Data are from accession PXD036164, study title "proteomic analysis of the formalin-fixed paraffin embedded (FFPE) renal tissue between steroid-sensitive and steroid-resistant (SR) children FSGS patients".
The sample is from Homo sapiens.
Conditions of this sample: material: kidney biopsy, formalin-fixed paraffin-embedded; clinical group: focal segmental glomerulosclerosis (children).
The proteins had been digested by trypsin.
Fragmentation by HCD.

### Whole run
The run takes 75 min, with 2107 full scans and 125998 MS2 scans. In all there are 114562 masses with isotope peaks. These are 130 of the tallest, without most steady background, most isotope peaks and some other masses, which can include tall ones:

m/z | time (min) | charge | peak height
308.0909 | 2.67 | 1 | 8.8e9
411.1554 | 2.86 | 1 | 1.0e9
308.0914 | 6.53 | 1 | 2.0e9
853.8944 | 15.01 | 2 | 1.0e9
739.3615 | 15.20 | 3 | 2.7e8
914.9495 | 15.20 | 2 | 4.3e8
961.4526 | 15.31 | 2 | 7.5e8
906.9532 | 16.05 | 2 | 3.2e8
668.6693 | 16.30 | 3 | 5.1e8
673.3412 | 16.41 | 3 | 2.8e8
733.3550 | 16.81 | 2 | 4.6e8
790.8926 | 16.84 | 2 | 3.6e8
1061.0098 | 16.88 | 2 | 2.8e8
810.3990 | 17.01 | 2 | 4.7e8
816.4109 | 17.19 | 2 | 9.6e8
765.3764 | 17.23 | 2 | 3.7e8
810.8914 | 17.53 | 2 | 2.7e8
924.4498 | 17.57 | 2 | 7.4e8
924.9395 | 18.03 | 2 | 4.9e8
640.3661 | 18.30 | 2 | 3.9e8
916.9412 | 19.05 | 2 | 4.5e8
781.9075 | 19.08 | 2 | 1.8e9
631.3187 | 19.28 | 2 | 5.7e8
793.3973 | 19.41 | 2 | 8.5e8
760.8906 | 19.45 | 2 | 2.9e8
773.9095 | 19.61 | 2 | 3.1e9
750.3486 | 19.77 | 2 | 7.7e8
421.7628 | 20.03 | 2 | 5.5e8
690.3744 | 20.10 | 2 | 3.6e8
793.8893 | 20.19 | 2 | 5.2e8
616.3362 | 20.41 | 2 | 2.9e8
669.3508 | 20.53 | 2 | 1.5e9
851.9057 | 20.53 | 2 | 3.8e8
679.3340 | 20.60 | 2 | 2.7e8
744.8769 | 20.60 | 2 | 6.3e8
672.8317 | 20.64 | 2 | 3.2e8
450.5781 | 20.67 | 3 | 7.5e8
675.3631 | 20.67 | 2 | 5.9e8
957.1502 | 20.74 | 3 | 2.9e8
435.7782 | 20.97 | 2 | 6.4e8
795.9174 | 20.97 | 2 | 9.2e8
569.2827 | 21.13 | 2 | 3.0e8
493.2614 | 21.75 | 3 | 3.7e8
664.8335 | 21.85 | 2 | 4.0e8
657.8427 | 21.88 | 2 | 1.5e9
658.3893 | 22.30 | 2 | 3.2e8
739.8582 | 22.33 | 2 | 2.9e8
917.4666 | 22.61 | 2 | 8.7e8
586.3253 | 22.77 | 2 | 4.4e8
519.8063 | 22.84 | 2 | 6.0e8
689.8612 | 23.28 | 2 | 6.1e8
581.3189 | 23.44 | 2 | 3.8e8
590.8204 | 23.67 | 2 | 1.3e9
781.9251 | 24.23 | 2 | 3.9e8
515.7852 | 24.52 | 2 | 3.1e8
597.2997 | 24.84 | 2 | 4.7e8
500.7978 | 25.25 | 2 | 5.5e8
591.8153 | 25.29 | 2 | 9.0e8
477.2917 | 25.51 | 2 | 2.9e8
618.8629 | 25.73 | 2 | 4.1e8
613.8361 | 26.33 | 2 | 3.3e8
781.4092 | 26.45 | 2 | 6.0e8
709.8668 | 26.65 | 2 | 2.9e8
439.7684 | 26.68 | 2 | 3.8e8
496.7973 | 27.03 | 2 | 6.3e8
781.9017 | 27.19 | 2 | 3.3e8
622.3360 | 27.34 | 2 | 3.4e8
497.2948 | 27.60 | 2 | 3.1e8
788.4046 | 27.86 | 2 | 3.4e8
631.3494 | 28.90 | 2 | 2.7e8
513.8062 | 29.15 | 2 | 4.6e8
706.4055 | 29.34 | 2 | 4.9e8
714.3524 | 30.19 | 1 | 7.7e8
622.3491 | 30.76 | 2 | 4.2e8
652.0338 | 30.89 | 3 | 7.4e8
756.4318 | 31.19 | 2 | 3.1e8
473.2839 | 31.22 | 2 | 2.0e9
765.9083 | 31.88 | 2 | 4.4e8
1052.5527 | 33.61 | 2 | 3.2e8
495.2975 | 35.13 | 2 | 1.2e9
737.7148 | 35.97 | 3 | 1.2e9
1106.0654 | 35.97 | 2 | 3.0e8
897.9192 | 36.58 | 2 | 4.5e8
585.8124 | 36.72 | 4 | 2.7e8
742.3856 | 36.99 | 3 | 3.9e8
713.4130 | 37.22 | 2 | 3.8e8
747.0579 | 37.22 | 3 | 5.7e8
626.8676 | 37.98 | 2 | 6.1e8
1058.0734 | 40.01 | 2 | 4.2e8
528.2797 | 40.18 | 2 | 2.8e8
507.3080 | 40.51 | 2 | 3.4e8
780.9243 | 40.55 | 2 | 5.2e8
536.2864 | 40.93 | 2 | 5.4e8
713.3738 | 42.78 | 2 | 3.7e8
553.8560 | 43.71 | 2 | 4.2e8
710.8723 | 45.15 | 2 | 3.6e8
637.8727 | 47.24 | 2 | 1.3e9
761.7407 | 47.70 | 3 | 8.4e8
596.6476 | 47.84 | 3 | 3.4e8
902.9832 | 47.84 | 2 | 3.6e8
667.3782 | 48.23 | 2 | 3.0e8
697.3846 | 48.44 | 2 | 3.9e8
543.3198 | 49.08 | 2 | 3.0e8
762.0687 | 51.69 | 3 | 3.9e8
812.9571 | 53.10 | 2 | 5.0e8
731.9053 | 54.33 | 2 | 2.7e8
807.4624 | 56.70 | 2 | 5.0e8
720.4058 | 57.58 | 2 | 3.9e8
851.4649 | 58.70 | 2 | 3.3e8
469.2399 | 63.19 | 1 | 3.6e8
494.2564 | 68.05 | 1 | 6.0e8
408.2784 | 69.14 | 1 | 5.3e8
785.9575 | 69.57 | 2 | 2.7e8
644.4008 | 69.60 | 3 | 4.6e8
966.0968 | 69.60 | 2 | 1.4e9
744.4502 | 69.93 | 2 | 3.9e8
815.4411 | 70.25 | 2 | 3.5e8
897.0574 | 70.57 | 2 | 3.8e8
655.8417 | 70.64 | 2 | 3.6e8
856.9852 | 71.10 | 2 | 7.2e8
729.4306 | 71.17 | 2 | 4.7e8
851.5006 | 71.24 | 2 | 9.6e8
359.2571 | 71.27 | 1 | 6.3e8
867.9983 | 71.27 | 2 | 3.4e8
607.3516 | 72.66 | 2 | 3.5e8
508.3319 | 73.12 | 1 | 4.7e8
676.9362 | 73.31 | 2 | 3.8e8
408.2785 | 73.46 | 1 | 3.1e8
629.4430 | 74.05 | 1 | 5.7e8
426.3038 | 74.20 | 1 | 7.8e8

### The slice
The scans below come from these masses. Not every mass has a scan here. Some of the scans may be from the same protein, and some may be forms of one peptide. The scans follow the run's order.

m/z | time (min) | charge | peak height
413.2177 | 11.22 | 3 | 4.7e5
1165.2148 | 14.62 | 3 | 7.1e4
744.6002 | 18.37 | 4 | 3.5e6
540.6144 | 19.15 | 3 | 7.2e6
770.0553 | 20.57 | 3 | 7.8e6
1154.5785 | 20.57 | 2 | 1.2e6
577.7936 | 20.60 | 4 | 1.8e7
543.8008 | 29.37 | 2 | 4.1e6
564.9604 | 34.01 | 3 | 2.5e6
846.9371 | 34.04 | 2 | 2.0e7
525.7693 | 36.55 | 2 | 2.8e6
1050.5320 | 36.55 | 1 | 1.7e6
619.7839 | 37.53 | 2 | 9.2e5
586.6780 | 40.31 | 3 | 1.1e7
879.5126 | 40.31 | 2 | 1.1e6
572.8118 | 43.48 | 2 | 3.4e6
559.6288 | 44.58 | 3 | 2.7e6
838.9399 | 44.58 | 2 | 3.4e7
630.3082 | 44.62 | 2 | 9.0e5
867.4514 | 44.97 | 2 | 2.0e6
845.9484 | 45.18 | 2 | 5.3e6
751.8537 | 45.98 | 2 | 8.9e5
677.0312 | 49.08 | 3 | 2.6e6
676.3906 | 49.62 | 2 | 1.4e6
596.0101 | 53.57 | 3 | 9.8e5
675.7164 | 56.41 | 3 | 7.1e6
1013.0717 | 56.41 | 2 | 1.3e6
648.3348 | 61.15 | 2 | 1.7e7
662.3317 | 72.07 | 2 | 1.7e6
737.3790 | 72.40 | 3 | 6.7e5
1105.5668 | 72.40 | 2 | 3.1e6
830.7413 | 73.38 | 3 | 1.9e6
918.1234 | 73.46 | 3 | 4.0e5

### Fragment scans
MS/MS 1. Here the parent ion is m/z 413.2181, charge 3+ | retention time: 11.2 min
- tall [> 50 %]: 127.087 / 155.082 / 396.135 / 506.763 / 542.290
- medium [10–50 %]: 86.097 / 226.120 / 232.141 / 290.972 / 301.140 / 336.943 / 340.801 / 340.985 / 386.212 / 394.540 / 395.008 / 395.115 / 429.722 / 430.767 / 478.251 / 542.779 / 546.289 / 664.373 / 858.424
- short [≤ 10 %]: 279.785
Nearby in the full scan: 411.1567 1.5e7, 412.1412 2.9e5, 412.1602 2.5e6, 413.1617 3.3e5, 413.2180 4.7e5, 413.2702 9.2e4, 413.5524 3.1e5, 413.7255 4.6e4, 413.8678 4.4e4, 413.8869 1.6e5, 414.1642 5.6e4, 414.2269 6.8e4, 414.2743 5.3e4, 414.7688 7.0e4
ID: GPAGPSGPAGK[+14.0157]DGR
Assignment confidence: 65%
Competing matches: GPAGPSGPAGKD[+14.0157]GR 20%
The peaks do not settle the modification site.
From: Collagen alpha-2(I) chain (COL1A2, P08123)
Annotated peaks for the leading candidate:
- 127.087: a2
- 155.082: b2
- 226.120: b3
- 232.141: y2
- 386.212: y8^2+
- 429.722: y9^2+
- 478.251: y10^2+
- 506.763: y11^2+
- 542.290: y12^2+
- 546.289: y5

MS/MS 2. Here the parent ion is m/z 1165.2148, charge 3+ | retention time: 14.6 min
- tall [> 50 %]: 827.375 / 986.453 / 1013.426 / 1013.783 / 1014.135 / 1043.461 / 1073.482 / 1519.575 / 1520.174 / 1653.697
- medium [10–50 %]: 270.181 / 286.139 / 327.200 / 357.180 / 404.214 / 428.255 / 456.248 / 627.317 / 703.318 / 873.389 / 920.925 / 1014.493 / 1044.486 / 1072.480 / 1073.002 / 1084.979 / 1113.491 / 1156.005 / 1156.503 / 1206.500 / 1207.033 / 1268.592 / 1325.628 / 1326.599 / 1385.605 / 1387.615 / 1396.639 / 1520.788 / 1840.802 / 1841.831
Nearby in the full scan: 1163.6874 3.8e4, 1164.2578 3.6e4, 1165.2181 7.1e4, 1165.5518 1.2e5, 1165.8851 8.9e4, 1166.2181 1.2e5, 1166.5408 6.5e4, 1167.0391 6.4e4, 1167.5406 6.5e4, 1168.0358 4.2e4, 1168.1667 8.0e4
ID: GLVGEP[+15.9949]GP[+15.9949]AGSKGESGNKGEP[+15.9949]GSAGPQGP[+15.9949]P[+15.9949]GPSGEEGK
Assignment confidence: 35%
Competing matches: nothing close
From: Collagen alpha-2(I) chain (COL1A2, P08123), if the peptide is right
Annotated peaks:
- 270.181: b3
- 286.139: internal VGE
- 327.200: b4
- 456.248: b5
- 703.318: y7
- 827.375: y18^2+
- 873.389: y9
- 920.925: b20^2+
- 986.453: y10
- 1043.461: y11
- 1113.491: y24^2+
- 1268.592: b14
- 1387.615: b31-17^2+
- 1396.639: y15

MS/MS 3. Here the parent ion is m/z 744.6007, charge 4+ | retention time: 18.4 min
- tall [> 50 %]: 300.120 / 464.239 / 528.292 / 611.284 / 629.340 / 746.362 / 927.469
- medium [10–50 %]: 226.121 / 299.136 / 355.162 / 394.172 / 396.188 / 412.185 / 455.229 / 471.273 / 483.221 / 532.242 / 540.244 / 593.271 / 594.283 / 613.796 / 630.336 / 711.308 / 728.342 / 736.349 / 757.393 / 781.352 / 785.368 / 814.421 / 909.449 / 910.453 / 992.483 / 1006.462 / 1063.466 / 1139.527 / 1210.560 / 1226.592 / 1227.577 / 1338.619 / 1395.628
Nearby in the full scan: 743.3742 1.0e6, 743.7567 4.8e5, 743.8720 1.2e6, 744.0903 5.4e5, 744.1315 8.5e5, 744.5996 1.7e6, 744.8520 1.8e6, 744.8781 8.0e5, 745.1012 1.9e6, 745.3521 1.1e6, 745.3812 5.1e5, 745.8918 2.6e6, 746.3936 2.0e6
ID: GP[+15.9949]P[+15.9949]GAAGAP[+15.9949]GPQGFQGPAGEP[+15.9949]GEP[+15.9949]GQTGPAGAR
Assignment confidence: 75%
Competing matches: nothing close
From: Collagen alpha-2(I) chain (COL1A2, P08123), if the peptide is right
Annotated peaks:
- 226.121: internal PQ
- 299.136: internal P[+15.9949]GQ
- 300.120: internal GEP[+15.9949]
- 355.162: internal P[+15.9949]P[+15.9949]GA
- 394.172: b5-18
- 396.188: internal P[+15.9949]GPQ
- 412.185: b5
- 455.229: y10-18^2+
- 464.239: y10^2+
- 471.273: y5
- 483.221: b6
- 528.292: y6
- 540.244: b7
- 593.271: b8-18
- 611.284: b8
- 613.796: y13^2+
- 629.340: y7
- 757.393: y8
- 781.352: b10
- 814.421: y9
- 909.449: y10-18
- 910.453: y10-17
- 927.469: y10
- 1006.462: b12
- 1210.560: b14
- 1226.592: y13
- 1338.619: b15
- 1395.628: b16

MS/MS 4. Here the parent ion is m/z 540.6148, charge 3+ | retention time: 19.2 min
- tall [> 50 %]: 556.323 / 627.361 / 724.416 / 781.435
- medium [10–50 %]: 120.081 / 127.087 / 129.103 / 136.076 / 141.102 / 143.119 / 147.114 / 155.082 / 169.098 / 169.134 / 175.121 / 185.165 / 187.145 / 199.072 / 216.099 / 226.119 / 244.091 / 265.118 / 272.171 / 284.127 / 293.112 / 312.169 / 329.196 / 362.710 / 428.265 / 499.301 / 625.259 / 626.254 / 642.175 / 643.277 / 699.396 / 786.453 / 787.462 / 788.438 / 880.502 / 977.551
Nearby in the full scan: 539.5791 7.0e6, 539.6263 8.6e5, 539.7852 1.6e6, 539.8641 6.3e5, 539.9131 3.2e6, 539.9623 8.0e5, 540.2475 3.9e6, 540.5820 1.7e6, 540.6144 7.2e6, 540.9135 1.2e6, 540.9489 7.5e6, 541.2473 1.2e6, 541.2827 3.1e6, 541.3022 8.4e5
ID: [+57.0215]-GETGPSGPVGPAGAVGPR
Assignment confidence: 65%
Competing matches: GE[+57.0215]TGPSGPVGPAGAVGPR 5%
The peaks do not settle the modification site.
From: Collagen alpha-2(I) chain (COL1A2, P08123), if the peptide is right
Annotated peaks for the leading candidate:
- 127.087: internal GP-28
- 141.102: internal PA-28
- 155.082: internal GP
- 169.098: internal PA
- 175.121: y1
- 216.099: a2
- 226.119: internal GPA
- 244.091: b2
- 272.171: y2
- 312.169: y3-17
- 329.196: y3
- 362.710: y8^2+
- 428.265: y4
- 499.301: y5
- 556.323: y6
- 625.259: b7-18
- 627.361: y7
- 643.277: b7
- 724.416: y8
- 781.435: y9
- 880.502: y10
- 977.551: y11

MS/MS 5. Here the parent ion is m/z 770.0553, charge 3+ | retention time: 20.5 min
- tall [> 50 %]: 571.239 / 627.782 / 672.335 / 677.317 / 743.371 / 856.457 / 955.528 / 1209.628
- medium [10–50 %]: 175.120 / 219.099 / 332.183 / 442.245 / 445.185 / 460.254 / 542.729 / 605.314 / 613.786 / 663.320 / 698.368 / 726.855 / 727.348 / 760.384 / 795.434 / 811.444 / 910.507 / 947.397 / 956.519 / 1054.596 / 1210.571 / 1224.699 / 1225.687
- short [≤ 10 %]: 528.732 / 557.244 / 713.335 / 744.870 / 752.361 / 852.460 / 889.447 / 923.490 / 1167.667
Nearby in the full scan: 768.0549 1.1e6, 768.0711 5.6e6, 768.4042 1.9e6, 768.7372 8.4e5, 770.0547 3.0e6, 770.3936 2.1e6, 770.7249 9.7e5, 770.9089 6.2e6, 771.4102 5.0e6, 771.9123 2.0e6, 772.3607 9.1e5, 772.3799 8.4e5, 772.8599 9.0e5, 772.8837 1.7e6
ID: SGYHQSASEHGLVVIAPDTSPR
Assignment confidence: 99%
Competing matches: nothing close
From: S-formylglutathione hydrolase (ESD, P10768)
Annotated peaks:
- 175.120: y1
- 442.245: y4-18
- 445.185: b4
- 460.254: y4
- 542.729: b10^2+
- 571.239: b11^2+
- 627.782: b12^2+
- 672.335: y6
- 677.317: b13^2+
- 726.855: b14^2+
- 743.371: y7
- 856.457: y8
- 923.490: y18-18^2+
- 947.397: b9
- 955.528: y9
- 1054.596: y10
- 1224.699: y12

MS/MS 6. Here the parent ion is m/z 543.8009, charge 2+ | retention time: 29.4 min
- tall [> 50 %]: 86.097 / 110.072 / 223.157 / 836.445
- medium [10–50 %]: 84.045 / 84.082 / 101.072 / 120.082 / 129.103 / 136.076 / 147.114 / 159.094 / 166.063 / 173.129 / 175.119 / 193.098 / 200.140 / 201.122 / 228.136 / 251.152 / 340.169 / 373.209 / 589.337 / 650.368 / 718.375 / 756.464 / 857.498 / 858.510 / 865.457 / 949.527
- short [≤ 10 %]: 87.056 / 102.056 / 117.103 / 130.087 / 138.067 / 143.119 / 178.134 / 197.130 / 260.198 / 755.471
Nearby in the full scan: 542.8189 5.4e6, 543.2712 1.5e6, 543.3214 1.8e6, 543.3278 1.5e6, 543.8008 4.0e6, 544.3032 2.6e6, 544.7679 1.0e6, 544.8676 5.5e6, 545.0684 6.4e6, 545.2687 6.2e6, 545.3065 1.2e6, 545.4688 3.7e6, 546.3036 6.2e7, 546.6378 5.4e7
ID: HIWFQLSR
Assignment confidence: 99%
Competing matches: nothing close
From: Amino acid transporter heavy chain SLC3A1 (SLC3A1, Q07837)
Annotated peaks:
- 84.045: imm(Q-17)
- 86.097: imm(L/I)
- 101.072: imm(Q)
- 110.072: imm(H)
- 120.082: imm(F)
- 159.094: imm(W)
- 173.129: internal LS-28
- 175.119: y1
- 201.122: internal LS
- 223.157: a2
- 251.152: b2
- 650.368: y5
- 836.445: y6
- 949.527: y7

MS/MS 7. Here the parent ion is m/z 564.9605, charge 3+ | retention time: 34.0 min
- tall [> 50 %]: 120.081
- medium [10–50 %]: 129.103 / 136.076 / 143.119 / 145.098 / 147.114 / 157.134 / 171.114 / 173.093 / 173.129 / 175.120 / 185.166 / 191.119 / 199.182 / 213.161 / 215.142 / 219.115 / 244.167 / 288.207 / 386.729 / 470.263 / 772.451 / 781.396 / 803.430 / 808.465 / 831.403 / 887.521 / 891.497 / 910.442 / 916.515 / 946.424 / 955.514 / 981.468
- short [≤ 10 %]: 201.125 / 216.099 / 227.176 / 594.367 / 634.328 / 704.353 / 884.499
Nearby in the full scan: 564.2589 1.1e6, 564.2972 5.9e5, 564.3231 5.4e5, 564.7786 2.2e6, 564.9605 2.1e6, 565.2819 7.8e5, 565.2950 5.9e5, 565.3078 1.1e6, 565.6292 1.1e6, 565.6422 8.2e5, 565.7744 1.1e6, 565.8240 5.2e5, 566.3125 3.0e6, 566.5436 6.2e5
ID: GINTLVTYDM[+15.9949]VPEPK
Assignment confidence: 90%
Competing matches: nothing close
From: Cytochrome c oxidase subunit 5A, mitochondrial (COX5A, P20674)
Annotated peaks:
- 129.103: y1-18
- 136.076: imm(Y)
- 143.119: a2
- 147.114: y1
- 171.114: b2
- 244.167: y2
- 470.263: y4
- 831.403: y7

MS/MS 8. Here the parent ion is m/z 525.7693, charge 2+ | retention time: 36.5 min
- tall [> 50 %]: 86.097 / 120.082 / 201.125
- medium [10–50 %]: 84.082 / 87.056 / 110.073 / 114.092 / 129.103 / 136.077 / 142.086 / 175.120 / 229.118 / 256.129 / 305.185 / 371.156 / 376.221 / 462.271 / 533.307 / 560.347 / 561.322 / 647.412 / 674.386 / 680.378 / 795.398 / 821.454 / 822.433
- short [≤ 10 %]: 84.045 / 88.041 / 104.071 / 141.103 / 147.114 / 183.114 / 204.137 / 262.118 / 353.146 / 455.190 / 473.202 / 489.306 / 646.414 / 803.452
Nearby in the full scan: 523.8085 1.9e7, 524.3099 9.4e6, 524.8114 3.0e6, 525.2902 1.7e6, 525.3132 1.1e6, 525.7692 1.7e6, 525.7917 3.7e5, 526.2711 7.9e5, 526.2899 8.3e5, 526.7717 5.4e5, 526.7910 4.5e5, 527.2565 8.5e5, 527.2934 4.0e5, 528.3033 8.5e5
ID: [+27.9949]-LNDFASTVR
Assignment confidence: 85%
Competing matches: nothing close
From: Cytochrome c oxidase subunit 5A, mitochondrial (COX5A, P20674)
Annotated peaks:
- 86.097: imm(L/I)
- 87.056: imm(N)
- 88.041: imm(D)
- 114.092: a1
- 120.082: imm(F)
- 142.086: b1
- 175.120: y1
- 183.114: internal TV-18
- 201.125: internal TV
- 256.129: b2
- 353.146: b3-18
- 371.156: b3
- 462.271: y4
- 533.307: y5
- 680.378: y6
- 795.398: y7

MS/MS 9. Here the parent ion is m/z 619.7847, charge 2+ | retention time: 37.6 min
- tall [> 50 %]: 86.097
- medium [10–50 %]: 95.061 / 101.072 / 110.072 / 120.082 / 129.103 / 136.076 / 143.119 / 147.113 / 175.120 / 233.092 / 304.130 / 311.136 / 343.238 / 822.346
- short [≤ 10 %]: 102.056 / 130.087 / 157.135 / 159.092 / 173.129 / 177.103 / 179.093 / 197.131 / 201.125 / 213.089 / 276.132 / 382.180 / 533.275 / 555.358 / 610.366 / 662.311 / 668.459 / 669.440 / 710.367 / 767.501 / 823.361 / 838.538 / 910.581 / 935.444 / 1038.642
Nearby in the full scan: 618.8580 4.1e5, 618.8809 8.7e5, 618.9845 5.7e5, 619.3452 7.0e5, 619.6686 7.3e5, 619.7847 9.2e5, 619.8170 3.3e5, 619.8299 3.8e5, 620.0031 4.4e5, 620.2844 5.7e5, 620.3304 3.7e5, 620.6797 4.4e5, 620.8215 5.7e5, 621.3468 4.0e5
ID: [+27.9949]-FGALC[+57.0215]EAETGR
Assignment confidence: 85%
Competing matches: nothing close
From: Agrin (AGRN, O00468)
Annotated peaks:
- 86.097: imm(L/I)
- 102.056: imm(E)
- 120.082: imm(F)
- 175.120: y1
- 233.092: b2
- 276.132: a3
- 304.130: b3
- 533.275: y5
- 662.311: y6
- 822.346: y7
- 935.444: y8

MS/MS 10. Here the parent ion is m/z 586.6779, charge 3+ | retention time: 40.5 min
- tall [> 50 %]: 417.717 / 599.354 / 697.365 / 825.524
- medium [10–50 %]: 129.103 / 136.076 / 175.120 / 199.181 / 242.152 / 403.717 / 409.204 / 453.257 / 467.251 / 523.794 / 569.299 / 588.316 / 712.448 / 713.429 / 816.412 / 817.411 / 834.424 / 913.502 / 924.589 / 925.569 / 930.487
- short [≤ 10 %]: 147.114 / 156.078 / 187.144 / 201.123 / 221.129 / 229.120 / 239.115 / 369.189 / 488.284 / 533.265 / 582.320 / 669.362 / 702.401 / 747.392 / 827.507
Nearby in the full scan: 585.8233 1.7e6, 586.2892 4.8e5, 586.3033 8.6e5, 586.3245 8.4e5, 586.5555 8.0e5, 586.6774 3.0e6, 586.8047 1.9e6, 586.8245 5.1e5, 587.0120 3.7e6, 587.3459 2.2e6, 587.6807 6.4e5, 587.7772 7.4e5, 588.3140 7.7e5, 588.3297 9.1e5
ID: RPDSLQHVLLPVLDR
Assignment confidence: 99%
Competing matches: nothing close
From: Complement factor D (CFD, P00746)
Annotated peaks:
- 175.120: y1
- 201.123: internal SL
- 229.120: internal LD
- 242.152: internal LQ
- 369.189: b3
- 409.204: b7-17^2+
- 417.717: b7^2+
- 467.251: b8^2+
- 523.794: b9^2+
- 599.354: y5
- 697.365: b6
- 816.412: b7-18
- 825.524: y7
- 834.424: b7
- 924.589: y8

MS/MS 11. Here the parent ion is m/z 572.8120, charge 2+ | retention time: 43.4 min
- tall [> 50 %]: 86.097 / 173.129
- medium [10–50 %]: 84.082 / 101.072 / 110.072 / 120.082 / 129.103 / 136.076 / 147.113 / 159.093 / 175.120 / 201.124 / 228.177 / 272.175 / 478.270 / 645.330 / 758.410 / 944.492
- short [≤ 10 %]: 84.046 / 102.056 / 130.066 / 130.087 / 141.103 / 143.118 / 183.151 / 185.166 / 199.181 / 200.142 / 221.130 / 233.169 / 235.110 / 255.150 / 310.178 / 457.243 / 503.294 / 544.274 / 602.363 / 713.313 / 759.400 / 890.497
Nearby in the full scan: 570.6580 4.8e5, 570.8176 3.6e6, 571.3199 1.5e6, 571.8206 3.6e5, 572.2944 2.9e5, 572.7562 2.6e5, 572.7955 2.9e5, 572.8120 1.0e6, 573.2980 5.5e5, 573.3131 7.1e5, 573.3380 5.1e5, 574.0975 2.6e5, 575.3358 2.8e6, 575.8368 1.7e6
ID: TVWITSFYK
Assignment confidence: 99%
Competing matches: nothing close
From: Amino acid transporter heavy chain SLC3A1 (SLC3A1, Q07837)
Annotated peaks:
- 84.082: imm(K-17)
- 86.097: imm(L/I)
- 120.082: imm(F)
- 129.103: y1-18
- 130.087: y1-17
- 136.076: imm(Y)
- 147.113: y1
- 159.093: imm(W)
- 173.129: a2
- 201.124: b2
- 235.110: internal SF
- 310.178: y2
- 457.243: y3
- 544.274: y4
- 645.330: y5
- 758.410: y6
- 944.492: y7

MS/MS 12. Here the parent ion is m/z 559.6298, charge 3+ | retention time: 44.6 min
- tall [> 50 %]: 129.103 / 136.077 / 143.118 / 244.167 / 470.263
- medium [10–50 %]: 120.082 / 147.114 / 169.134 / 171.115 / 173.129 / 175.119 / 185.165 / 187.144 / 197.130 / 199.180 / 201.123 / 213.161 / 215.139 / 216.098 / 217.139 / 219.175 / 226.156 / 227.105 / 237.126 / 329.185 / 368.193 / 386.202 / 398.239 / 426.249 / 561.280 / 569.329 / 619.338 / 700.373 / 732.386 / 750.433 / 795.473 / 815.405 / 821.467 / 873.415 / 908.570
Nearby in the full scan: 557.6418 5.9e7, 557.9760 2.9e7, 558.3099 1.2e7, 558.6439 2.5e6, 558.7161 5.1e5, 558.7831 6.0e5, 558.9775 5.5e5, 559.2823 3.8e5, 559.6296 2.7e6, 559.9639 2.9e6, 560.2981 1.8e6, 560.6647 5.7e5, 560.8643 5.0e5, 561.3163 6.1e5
Relative to scan 7, this peptide measures about 15.99 Da lighter. Recurring here: scan 7's b2, y1, y2 and y4. Moved by the same mass: scan 7's y7 to 815.405.
ID: GINTLVTYDMVPEPK
Assignment confidence: 99%
Competing matches: nothing close
From: Cytochrome c oxidase subunit 5A, mitochondrial (COX5A, P20674)
Annotated peaks:
- 129.103: y1-18
- 136.077: imm(Y)
- 143.118: a2
- 147.114: y1
- 169.134: internal VP-28
- 171.115: b2
- 173.129: internal VT-28
- 185.165: internal LV-28
- 187.144: internal TL-28
- 197.130: internal VP
- 201.123: internal VT
- 213.161: internal LV
- 215.139: internal TL
- 216.098: internal NT
- 226.156: y2-18
- 227.105: internal PE
- 244.167: y2
- 329.185: internal INT
- 368.193: b4-18
- 386.202: b4
- 470.263: y4
- 569.329: y5
- 700.373: y6
- 815.405: y7

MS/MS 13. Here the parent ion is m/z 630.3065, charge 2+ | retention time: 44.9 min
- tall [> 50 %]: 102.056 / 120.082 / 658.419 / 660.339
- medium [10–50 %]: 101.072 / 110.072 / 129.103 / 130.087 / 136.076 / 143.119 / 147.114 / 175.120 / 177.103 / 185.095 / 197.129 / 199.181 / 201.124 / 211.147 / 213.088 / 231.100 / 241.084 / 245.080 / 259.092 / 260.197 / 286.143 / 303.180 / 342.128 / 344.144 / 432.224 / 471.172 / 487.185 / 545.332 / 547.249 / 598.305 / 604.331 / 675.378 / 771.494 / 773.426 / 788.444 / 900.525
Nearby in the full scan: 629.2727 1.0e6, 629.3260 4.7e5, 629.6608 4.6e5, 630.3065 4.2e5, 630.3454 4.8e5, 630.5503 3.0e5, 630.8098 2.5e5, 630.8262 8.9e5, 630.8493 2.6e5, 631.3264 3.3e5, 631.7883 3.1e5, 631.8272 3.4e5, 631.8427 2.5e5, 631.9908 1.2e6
ID: [-17.0265]-QLDM[+15.9949]ILDEQR
Assignment confidence: 99%
Competing matches: nothing close
From: Protein ERGIC-53 (LMAN1, P49257)
Annotated peaks:
- 101.072: imm(Q)
- 102.056: imm(E)
- 175.120: y1
- 197.129: a2
- 303.180: y2
- 432.224: y3
- 487.185: b4
- 547.249: y4
- 598.305: p-64^2+
- 660.339: y5
- 773.426: y6

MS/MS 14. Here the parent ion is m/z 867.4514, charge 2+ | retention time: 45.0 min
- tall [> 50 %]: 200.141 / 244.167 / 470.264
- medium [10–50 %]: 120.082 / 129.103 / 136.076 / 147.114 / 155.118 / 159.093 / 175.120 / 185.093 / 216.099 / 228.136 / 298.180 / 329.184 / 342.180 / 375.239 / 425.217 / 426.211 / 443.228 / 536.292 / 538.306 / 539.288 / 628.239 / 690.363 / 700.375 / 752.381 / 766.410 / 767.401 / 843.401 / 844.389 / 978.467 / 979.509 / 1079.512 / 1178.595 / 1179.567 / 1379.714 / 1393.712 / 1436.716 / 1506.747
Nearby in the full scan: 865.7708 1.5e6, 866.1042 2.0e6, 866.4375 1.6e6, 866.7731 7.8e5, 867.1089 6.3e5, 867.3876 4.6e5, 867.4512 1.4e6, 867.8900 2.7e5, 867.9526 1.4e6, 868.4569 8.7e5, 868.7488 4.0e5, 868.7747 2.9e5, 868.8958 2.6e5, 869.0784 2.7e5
Compared with scan 12, this peptide measures about 57.02 Da heavier. Shared peaks include scan 12's y1, y2, y4 and y6. Moved by the same mass: scan 12's b2 to 228.136, b4 to 443.228.
ID: [+57.0215]-GINTLVTYDMVPEPK
Assignment confidence: 70%
Competing matches: nothing close
From: Cytochrome c oxidase subunit 5A, mitochondrial (COX5A, P20674), if the peptide is right
Annotated peaks:
- 129.103: y1-18
- 136.076: imm(Y)
- 147.114: y1
- 200.141: a2
- 216.099: internal NT
- 228.136: b2
- 244.167: y2
- 329.184: internal INT
- 342.180: b3
- 425.217: b4-18
- 443.228: b4
- 470.264: y4
- 538.306: b5-18
- 539.288: b5-17
- 700.375: y6
- 978.467: y8
- 1079.512: y9
- 1178.595: y10

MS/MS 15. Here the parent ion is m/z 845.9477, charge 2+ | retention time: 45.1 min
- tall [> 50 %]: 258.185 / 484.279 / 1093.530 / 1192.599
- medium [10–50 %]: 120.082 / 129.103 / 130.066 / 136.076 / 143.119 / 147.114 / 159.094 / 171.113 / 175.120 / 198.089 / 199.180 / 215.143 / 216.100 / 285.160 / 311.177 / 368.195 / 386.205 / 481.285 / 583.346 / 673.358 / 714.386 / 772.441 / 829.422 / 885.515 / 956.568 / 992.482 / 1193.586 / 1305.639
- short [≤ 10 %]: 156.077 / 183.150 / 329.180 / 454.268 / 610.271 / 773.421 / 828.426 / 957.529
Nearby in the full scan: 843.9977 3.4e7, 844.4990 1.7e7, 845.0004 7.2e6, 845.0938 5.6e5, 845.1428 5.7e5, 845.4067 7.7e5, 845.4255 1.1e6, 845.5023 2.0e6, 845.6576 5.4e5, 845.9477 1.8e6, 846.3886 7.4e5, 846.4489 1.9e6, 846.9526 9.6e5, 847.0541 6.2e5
ID: GINTLVTYDMVPEPK[+14.0157]
Assignment confidence: 40%
Competing matches: GINTLVTYDMVPE[+14.0157]PK 10%
The peaks do not settle the modification site.
From: Cytochrome c oxidase subunit 5A, mitochondrial (COX5A, P20674), if the peptide is right
Annotated peaks for the leading candidate:
- 136.076: imm(Y)
- 143.119: a2
- 171.113: b2
- 198.089: internal NT-18
- 216.100: internal NT
- 258.185: y2
- 285.160: b3
- 368.195: b4-18
- 386.205: b4
- 481.285: b5-18
- 484.279: y4
- 583.346: y5
- 714.386: y6
- 829.422: y7
- 992.482: y8
- 1093.530: y9
- 1192.599: y10

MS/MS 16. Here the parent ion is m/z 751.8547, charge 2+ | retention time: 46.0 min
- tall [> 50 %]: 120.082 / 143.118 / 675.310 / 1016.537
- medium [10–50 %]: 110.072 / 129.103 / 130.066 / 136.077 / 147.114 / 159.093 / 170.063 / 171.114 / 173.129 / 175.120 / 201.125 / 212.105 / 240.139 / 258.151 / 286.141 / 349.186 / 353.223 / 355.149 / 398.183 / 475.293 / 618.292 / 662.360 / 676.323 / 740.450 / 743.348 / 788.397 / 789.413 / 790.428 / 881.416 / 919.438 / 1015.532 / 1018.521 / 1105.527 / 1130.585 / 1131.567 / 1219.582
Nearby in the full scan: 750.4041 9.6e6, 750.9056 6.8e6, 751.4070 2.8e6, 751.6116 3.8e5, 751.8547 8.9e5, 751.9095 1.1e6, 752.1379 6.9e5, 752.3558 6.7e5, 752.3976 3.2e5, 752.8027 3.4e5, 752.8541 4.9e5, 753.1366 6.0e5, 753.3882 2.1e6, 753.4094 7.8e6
ID: WPNWMIGGPDSSR
Assignment confidence: 99%
Competing matches: nothing close
From: Amino acid transporter heavy chain SLC3A1 (SLC3A1, Q07837)
Annotated peaks:
- 159.093: imm(W)
- 175.120: y1
- 212.105: internal GGP
- 349.186: y3
- 398.183: b3
- 618.292: y6
- 675.310: y7
- 743.348: p-17^2+
- 788.397: y8
- 919.438: y9
- 1105.527: y10
- 1219.582: y11

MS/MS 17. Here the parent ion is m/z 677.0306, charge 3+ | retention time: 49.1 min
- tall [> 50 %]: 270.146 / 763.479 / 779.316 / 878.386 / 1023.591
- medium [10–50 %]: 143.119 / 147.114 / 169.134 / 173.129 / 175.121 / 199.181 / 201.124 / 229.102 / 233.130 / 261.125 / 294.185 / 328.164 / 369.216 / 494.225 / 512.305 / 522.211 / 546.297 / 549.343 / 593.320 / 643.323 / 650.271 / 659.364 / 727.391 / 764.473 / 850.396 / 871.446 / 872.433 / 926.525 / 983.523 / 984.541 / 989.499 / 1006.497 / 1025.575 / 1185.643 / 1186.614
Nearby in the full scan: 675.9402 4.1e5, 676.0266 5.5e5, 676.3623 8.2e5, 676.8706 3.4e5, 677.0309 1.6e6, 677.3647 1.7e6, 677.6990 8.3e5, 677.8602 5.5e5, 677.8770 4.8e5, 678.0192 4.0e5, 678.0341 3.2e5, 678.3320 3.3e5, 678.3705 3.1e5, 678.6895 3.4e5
ID: C[+57.0215]LQ[-17.0265]HQEVKPYTLALAFK
Assignment confidence: 60%
Competing matches: C[+57.0215]LQHQ[-17.0265]EVKPYTLALAFK 15%
The peaks do not settle the modification site.
From: 5-formyltetrahydrofolate cyclo-ligase (MTHFS, P49914), if the peptide is right
Annotated peaks for the leading candidate:
- 147.114: y1
- 233.130: internal PY-28
- 261.125: internal PY
- 294.185: y2
- 512.305: y9^2+
- 522.211: b4
- 546.297: internal PYTLA
- 549.343: y5
- 650.271: b5
- 763.479: y7
- 779.316: b6
- 850.396: a7
- 878.386: b7
- 926.525: y8
- 1006.497: b8
- 1023.591: y9

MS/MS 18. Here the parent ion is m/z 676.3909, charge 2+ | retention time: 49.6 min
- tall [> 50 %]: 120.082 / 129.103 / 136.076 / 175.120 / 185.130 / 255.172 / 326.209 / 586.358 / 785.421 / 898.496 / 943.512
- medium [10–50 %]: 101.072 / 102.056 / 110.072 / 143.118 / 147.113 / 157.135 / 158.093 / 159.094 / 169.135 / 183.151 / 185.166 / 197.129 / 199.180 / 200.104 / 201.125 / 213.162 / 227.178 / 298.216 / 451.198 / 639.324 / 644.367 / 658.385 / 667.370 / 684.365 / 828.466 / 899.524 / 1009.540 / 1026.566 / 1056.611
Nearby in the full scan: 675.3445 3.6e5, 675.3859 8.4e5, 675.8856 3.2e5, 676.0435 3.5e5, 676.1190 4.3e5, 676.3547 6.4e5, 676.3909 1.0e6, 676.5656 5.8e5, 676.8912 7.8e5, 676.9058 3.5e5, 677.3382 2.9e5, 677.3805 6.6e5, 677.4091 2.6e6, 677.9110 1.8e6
ID: [+27.9949]-ILAQITGTEHLK
Assignment confidence: 85%
Competing matches: nothing close
From: PDZ and LIM domain protein 5 (PDLIM5, Q96HC4)
Annotated peaks:
- 101.072: imm(Q)
- 102.056: imm(E)
- 110.072: imm(H)
- 129.103: y1-18
- 147.113: y1
- 227.178: a2
- 255.172: b2
- 298.216: a3
- 326.209: b3
- 667.370: p-18^2+
- 684.365: y6
- 785.421: y7
- 898.496: y8
- 1009.540: y9-17
- 1026.566: y9

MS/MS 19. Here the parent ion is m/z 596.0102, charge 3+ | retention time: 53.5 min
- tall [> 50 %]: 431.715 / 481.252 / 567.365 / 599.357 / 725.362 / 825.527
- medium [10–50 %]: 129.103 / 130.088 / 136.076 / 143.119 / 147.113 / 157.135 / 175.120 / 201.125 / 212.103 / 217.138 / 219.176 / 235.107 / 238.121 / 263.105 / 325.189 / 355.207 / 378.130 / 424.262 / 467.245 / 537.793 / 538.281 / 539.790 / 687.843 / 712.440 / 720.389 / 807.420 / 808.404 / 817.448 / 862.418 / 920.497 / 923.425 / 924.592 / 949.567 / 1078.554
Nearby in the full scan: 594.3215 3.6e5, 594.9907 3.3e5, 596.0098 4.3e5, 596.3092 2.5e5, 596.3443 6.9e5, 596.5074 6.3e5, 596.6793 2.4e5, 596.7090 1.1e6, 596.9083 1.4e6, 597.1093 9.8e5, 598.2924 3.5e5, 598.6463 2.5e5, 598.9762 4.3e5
ID: unassigned

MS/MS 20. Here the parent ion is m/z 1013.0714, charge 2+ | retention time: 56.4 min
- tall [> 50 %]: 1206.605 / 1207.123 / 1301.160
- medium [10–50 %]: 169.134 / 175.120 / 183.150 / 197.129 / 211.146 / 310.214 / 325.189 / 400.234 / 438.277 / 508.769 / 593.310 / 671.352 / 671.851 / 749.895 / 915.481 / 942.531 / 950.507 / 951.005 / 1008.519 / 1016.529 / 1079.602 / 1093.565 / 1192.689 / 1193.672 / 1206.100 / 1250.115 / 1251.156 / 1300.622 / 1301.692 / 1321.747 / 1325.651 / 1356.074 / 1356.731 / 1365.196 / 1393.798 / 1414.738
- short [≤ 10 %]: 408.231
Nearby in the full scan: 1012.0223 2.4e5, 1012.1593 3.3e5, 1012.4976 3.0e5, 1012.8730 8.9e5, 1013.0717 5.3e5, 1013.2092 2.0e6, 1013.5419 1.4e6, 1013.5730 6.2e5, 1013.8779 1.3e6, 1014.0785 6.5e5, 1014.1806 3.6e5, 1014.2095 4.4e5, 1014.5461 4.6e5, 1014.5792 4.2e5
ID: LYQDLSLLHANELLLNR
Assignment confidence: 85%
Competing matches: PINLLSQQMKPGMKRQR 5%
Different peptides fit this precursor.
From: Amino acid transporter heavy chain SLC3A1 (SLC3A1, Q07837)
Annotated peaks for the leading candidate:
- 175.120: y1
- 942.531: y8
- 1079.602: y9
- 1192.689: y10

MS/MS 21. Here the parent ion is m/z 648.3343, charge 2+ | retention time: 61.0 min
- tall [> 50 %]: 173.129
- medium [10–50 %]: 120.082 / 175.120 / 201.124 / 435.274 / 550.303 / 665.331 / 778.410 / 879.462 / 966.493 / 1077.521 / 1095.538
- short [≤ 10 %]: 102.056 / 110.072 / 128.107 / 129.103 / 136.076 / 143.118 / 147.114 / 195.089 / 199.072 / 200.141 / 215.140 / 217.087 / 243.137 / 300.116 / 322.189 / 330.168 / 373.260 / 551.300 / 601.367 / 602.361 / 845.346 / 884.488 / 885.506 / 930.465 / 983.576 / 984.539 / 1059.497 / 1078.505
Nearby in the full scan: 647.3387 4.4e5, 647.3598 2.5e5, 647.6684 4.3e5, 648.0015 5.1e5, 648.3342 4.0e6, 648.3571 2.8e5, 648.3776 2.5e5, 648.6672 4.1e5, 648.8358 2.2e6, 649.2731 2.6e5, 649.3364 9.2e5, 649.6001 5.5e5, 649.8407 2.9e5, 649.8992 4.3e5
ID: SIESTLDDLFR
Assignment confidence: 99%
Competing matches: nothing close
From: Agrin (AGRN, O00468)
Annotated peaks:
- 102.056: imm(E)
- 120.082: imm(F)
- 173.129: a2
- 175.120: y1
- 201.124: b2
- 215.140: internal TL
- 243.137: internal IE
- 322.189: y2
- 330.168: b3
- 435.274: y3
- 550.303: y4
- 665.331: y5
- 778.410: y6
- 879.462: y7
- 966.493: y8
- 1077.521: y9-18
- 1078.505: y9-17
- 1095.538: y9

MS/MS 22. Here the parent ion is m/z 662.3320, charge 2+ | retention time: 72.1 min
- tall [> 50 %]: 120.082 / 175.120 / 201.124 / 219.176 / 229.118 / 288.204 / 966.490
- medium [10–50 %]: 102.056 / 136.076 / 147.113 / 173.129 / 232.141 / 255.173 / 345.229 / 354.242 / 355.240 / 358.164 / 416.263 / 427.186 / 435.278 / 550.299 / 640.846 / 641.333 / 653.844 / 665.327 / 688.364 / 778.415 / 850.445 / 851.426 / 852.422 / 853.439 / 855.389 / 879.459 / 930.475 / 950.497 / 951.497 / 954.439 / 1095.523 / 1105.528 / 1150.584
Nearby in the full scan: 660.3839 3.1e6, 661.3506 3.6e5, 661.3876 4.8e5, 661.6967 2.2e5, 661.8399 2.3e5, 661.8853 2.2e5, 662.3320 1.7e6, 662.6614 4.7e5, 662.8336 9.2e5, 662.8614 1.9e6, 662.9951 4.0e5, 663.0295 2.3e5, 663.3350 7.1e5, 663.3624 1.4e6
Compared with scan 21, the neutral mass is about 28.00 Da heavier. Shared peaks include that scan's y1, y3, y4, y5, y6, y7, y8 and y9. Shifted by that mass: that scan's b2 to 229.118, b3 to 358.164.
ID: [+27.9949]-SIESTLDDLFR
Assignment confidence: 80%
Competing matches: S[+27.9949]IESTLDDLFR 5%
The peaks do not settle the modification site.
From: Agrin (AGRN, O00468)
Annotated peaks for the leading candidate:
- 102.056: imm(E)
- 120.082: imm(F)
- 175.120: y1
- 201.124: a2
- 229.118: b2
- 358.164: b3
- 427.186: b4-18
- 435.278: y3
- 550.299: y4
- 665.327: y5
- 778.415: y6
- 879.459: y7
- 966.490: y8
- 1095.523: y9

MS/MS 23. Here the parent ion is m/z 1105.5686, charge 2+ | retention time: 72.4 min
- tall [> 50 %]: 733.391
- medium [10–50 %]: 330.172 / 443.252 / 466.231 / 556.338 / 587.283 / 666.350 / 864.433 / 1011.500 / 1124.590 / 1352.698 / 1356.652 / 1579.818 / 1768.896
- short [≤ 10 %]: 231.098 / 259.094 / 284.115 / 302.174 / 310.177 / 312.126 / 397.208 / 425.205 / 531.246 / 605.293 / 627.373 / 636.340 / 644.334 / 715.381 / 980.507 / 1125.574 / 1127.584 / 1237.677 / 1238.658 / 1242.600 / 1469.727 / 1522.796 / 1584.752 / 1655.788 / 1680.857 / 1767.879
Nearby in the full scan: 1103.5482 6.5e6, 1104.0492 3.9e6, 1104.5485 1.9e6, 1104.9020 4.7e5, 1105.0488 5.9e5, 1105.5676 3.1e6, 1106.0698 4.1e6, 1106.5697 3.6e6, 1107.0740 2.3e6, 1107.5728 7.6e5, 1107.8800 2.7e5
ID: EEALSTGGLDLIFMPGLGFDK
Assignment confidence: 99%
Competing matches: nothing close
From: 5-formyltetrahydrofolate cyclo-ligase (MTHFS, P49914)
Annotated peaks:
- 231.098: a2
- 259.094: b2
- 302.174: internal LST
- 425.205: b4-18
- 466.231: y4
- 587.283: internal PGLGFD
- 636.340: y6
- 715.381: y7-18
- 733.391: y7
- 864.433: y8
- 1011.500: y9
- 1124.590: y10
- 1237.677: y11
- 1352.698: y12
- 1522.796: y14
- 1579.818: y15
- 1680.857: y16
- 1767.879: y17
- 1768.896: y17 iso1

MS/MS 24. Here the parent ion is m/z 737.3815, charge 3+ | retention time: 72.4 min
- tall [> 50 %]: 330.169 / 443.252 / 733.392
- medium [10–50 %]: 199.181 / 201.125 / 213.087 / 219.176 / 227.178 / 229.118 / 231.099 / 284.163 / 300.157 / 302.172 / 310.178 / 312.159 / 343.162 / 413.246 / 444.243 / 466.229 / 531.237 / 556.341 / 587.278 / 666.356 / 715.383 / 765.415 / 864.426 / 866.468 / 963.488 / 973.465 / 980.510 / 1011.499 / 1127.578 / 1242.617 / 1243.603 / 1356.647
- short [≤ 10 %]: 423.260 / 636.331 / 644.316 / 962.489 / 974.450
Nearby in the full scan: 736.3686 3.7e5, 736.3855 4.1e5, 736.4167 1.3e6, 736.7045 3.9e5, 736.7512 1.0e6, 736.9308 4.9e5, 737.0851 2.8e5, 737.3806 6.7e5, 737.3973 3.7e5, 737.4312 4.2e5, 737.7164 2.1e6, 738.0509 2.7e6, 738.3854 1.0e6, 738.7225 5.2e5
Same neutral mass as scan 23, at another charge and at about the same time. Recurring here: scan 23's y4, y6, y7, y8 and y9.
ID: EEALSTGGLDLIFMPGLGFDK
Assignment confidence: 90%
Competing matches: nothing close
From: 5-formyltetrahydrofolate cyclo-ligase (MTHFS, P49914)
Annotated peaks:
- 231.099: a2
- 284.163: internal LST-18
- 302.172: internal LST
- 343.162: internal GGLD
- 466.229: y4
- 636.331: y6
- 715.383: y7-18
- 733.392: y7
- 864.426: y8
- 973.465: b10
- 1011.499: y9

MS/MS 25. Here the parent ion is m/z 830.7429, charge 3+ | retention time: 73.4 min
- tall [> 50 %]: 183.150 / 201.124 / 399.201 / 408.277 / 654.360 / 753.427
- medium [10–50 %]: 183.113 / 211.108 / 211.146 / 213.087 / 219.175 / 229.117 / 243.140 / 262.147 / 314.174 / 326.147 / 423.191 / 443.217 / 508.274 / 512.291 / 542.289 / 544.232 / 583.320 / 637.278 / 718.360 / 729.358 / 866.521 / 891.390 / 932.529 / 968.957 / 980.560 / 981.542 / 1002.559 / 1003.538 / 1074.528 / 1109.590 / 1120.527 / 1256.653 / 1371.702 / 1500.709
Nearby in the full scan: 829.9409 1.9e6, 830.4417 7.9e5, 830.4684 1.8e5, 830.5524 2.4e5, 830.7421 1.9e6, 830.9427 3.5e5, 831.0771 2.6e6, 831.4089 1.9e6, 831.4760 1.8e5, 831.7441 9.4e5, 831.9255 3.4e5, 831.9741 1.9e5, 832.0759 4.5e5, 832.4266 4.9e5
ID: EVDPIFGTMEDFENLVAAIHDK
Assignment confidence: 99%
Competing matches: nothing close
From: Amino acid transporter heavy chain SLC3A1 (SLC3A1, Q07837)
Annotated peaks:
- 183.150: internal PI-28
- 201.124: a2
- 211.108: b2-18
- 211.146: internal PI
- 213.087: internal DP
- 229.117: b2
- 399.201: y3
- 423.191: b4-18
- 512.291: y4
- 583.320: y5
- 654.360: y6
- 753.427: y7
- 866.521: y8
- 968.957: y17^2+
- 980.560: y9
- 1109.590: y10
- 1256.653: y11
- 1371.702: y12
- 1500.709: y13

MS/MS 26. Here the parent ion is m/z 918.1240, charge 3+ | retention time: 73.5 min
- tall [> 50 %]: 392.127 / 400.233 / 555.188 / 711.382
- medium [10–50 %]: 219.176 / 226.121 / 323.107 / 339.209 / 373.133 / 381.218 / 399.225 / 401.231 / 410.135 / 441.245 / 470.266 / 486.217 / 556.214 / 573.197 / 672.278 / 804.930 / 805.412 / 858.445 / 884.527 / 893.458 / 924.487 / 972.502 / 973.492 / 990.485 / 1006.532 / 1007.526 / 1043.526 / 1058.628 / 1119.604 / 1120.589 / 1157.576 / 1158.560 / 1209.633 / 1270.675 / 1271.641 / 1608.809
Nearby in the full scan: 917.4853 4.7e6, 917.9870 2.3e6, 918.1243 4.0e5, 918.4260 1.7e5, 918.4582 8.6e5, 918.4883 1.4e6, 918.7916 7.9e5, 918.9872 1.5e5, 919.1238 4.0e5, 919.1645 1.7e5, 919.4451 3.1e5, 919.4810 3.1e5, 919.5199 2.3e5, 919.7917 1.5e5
ID: [+27.9949]-MYSYVTEELPQLINANFPVDPQR
Assignment confidence: 90%
Competing matches: nothing close
From: S-formylglutathione hydrolase (ESD, P10768)
Annotated peaks:
- 226.121: internal PQ
- 323.107: b2
- 392.127: b3-18
- 400.233: y3
- 410.135: b3
- 555.188: b4-18
- 573.197: b4
- 672.278: b5
- 711.382: y6
- 804.930: y14^2+
- 858.445: y7
- 972.502: y8
- 1043.526: y9
- 1157.576: y10
- 1270.675: y11

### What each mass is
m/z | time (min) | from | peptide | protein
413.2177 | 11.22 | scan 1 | GPAGPSGPAGK[+14.0157]DGR (site uncertain) | COL1A2
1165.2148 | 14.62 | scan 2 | GLVGEP[+15.9949]GP[+15.9949]AGSKGESGNKGEP[+15.9949]GSAGPQGP[+15.9949]P[+15.9949]GPSGEEGK (only a guess) | COL1A2, if the peptide is right
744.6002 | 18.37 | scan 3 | GP[+15.9949]P[+15.9949]GAAGAP[+15.9949]GPQGFQGPAGEP[+15.9949]GEP[+15.9949]GQTGPAGAR (uncertain) | COL1A2, if the peptide is right
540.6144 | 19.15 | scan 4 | [+57.0215]-GETGPSGPVGPAGAVGPR (uncertain) | COL1A2, if the peptide is right
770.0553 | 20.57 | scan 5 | SGYHQSASEHGLVVIAPDTSPR | ESD
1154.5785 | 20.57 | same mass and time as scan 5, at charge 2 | SGYHQSASEHGLVVIAPDTSPR | ESD
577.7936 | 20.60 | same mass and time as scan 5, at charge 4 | SGYHQSASEHGLVVIAPDTSPR | ESD
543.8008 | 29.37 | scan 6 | HIWFQLSR | SLC3A1
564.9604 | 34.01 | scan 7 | GINTLVTYDM[+15.9949]VPEPK | COX5A
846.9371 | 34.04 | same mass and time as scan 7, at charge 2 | GINTLVTYDM[+15.9949]VPEPK | COX5A
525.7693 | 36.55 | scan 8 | [+27.9949]-LNDFASTVR | COX5A
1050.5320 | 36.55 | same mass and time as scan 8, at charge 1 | [+27.9949]-LNDFASTVR | COX5A
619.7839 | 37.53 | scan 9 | [+27.9949]-FGALC[+57.0215]EAETGR | AGRN
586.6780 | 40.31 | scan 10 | RPDSLQHVLLPVLDR | CFD
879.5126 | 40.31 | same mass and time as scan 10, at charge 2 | RPDSLQHVLLPVLDR | CFD
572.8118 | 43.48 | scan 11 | TVWITSFYK | SLC3A1
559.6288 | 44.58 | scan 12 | GINTLVTYDMVPEPK | COX5A
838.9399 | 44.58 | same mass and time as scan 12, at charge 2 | GINTLVTYDMVPEPK | COX5A
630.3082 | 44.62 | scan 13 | [-17.0265]-QLDM[+15.9949]ILDEQR | LMAN1
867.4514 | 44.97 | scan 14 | [+57.0215]-GINTLVTYDMVPEPK (uncertain) | COX5A, if the peptide is right
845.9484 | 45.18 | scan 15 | GINTLVTYDMVPEPK[+14.0157] (only a guess) | COX5A, if the peptide is right
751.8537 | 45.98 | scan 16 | WPNWMIGGPDSSR | SLC3A1
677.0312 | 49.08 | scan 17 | C[+57.0215]LQ[-17.0265]HQEVKPYTLALAFK (uncertain) | MTHFS, if the peptide is right
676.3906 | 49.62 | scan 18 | [+27.9949]-ILAQITGTEHLK | PDLIM5
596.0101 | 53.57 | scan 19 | unknown | -
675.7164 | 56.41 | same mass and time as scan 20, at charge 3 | LYQDLSLLHANELLLNR | SLC3A1
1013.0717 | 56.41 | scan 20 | LYQDLSLLHANELLLNR | SLC3A1
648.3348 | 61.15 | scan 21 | SIESTLDDLFR | AGRN
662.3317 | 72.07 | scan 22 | [+27.9949]-SIESTLDDLFR (site uncertain) | AGRN
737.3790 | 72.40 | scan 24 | EEALSTGGLDLIFMPGLGFDK | MTHFS
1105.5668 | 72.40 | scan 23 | EEALSTGGLDLIFMPGLGFDK | MTHFS
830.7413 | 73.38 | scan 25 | EVDPIFGTMEDFENLVAAIHDK | SLC3A1
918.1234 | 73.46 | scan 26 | [+27.9949]-MYSYVTEELPQLINANFPVDPQR | ESD

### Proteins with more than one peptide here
- Scans 5 and 26: 2 peptides of S-formylglutathione hydrolase (ESD, P10768). These scans cover residues 65-86 and 120-142 of its 282 residues.
- Scans 6, 11, 16, 20 and 25: 5 peptides of Amino acid transporter heavy chain SLC3A1 (SLC3A1, Q07837). These scans cover residues 159-167, 182-203, 220-227, 440-452 and 551-567 of its 685 residues.
- Scans 7, 8 and 12: 2 peptides of Cytochrome c oxidase subunit 5A, mitochondrial (COX5A, P20674). These scans cover residues 73-87 and 99-107 of its 150 residues. Scans 14 and 15 may belong here too.
- Scans 9, 21 and 22: 2 peptides of Agrin (AGRN, O00468). These scans cover residues 542-552 and 1168-1178 of its 2068 residues.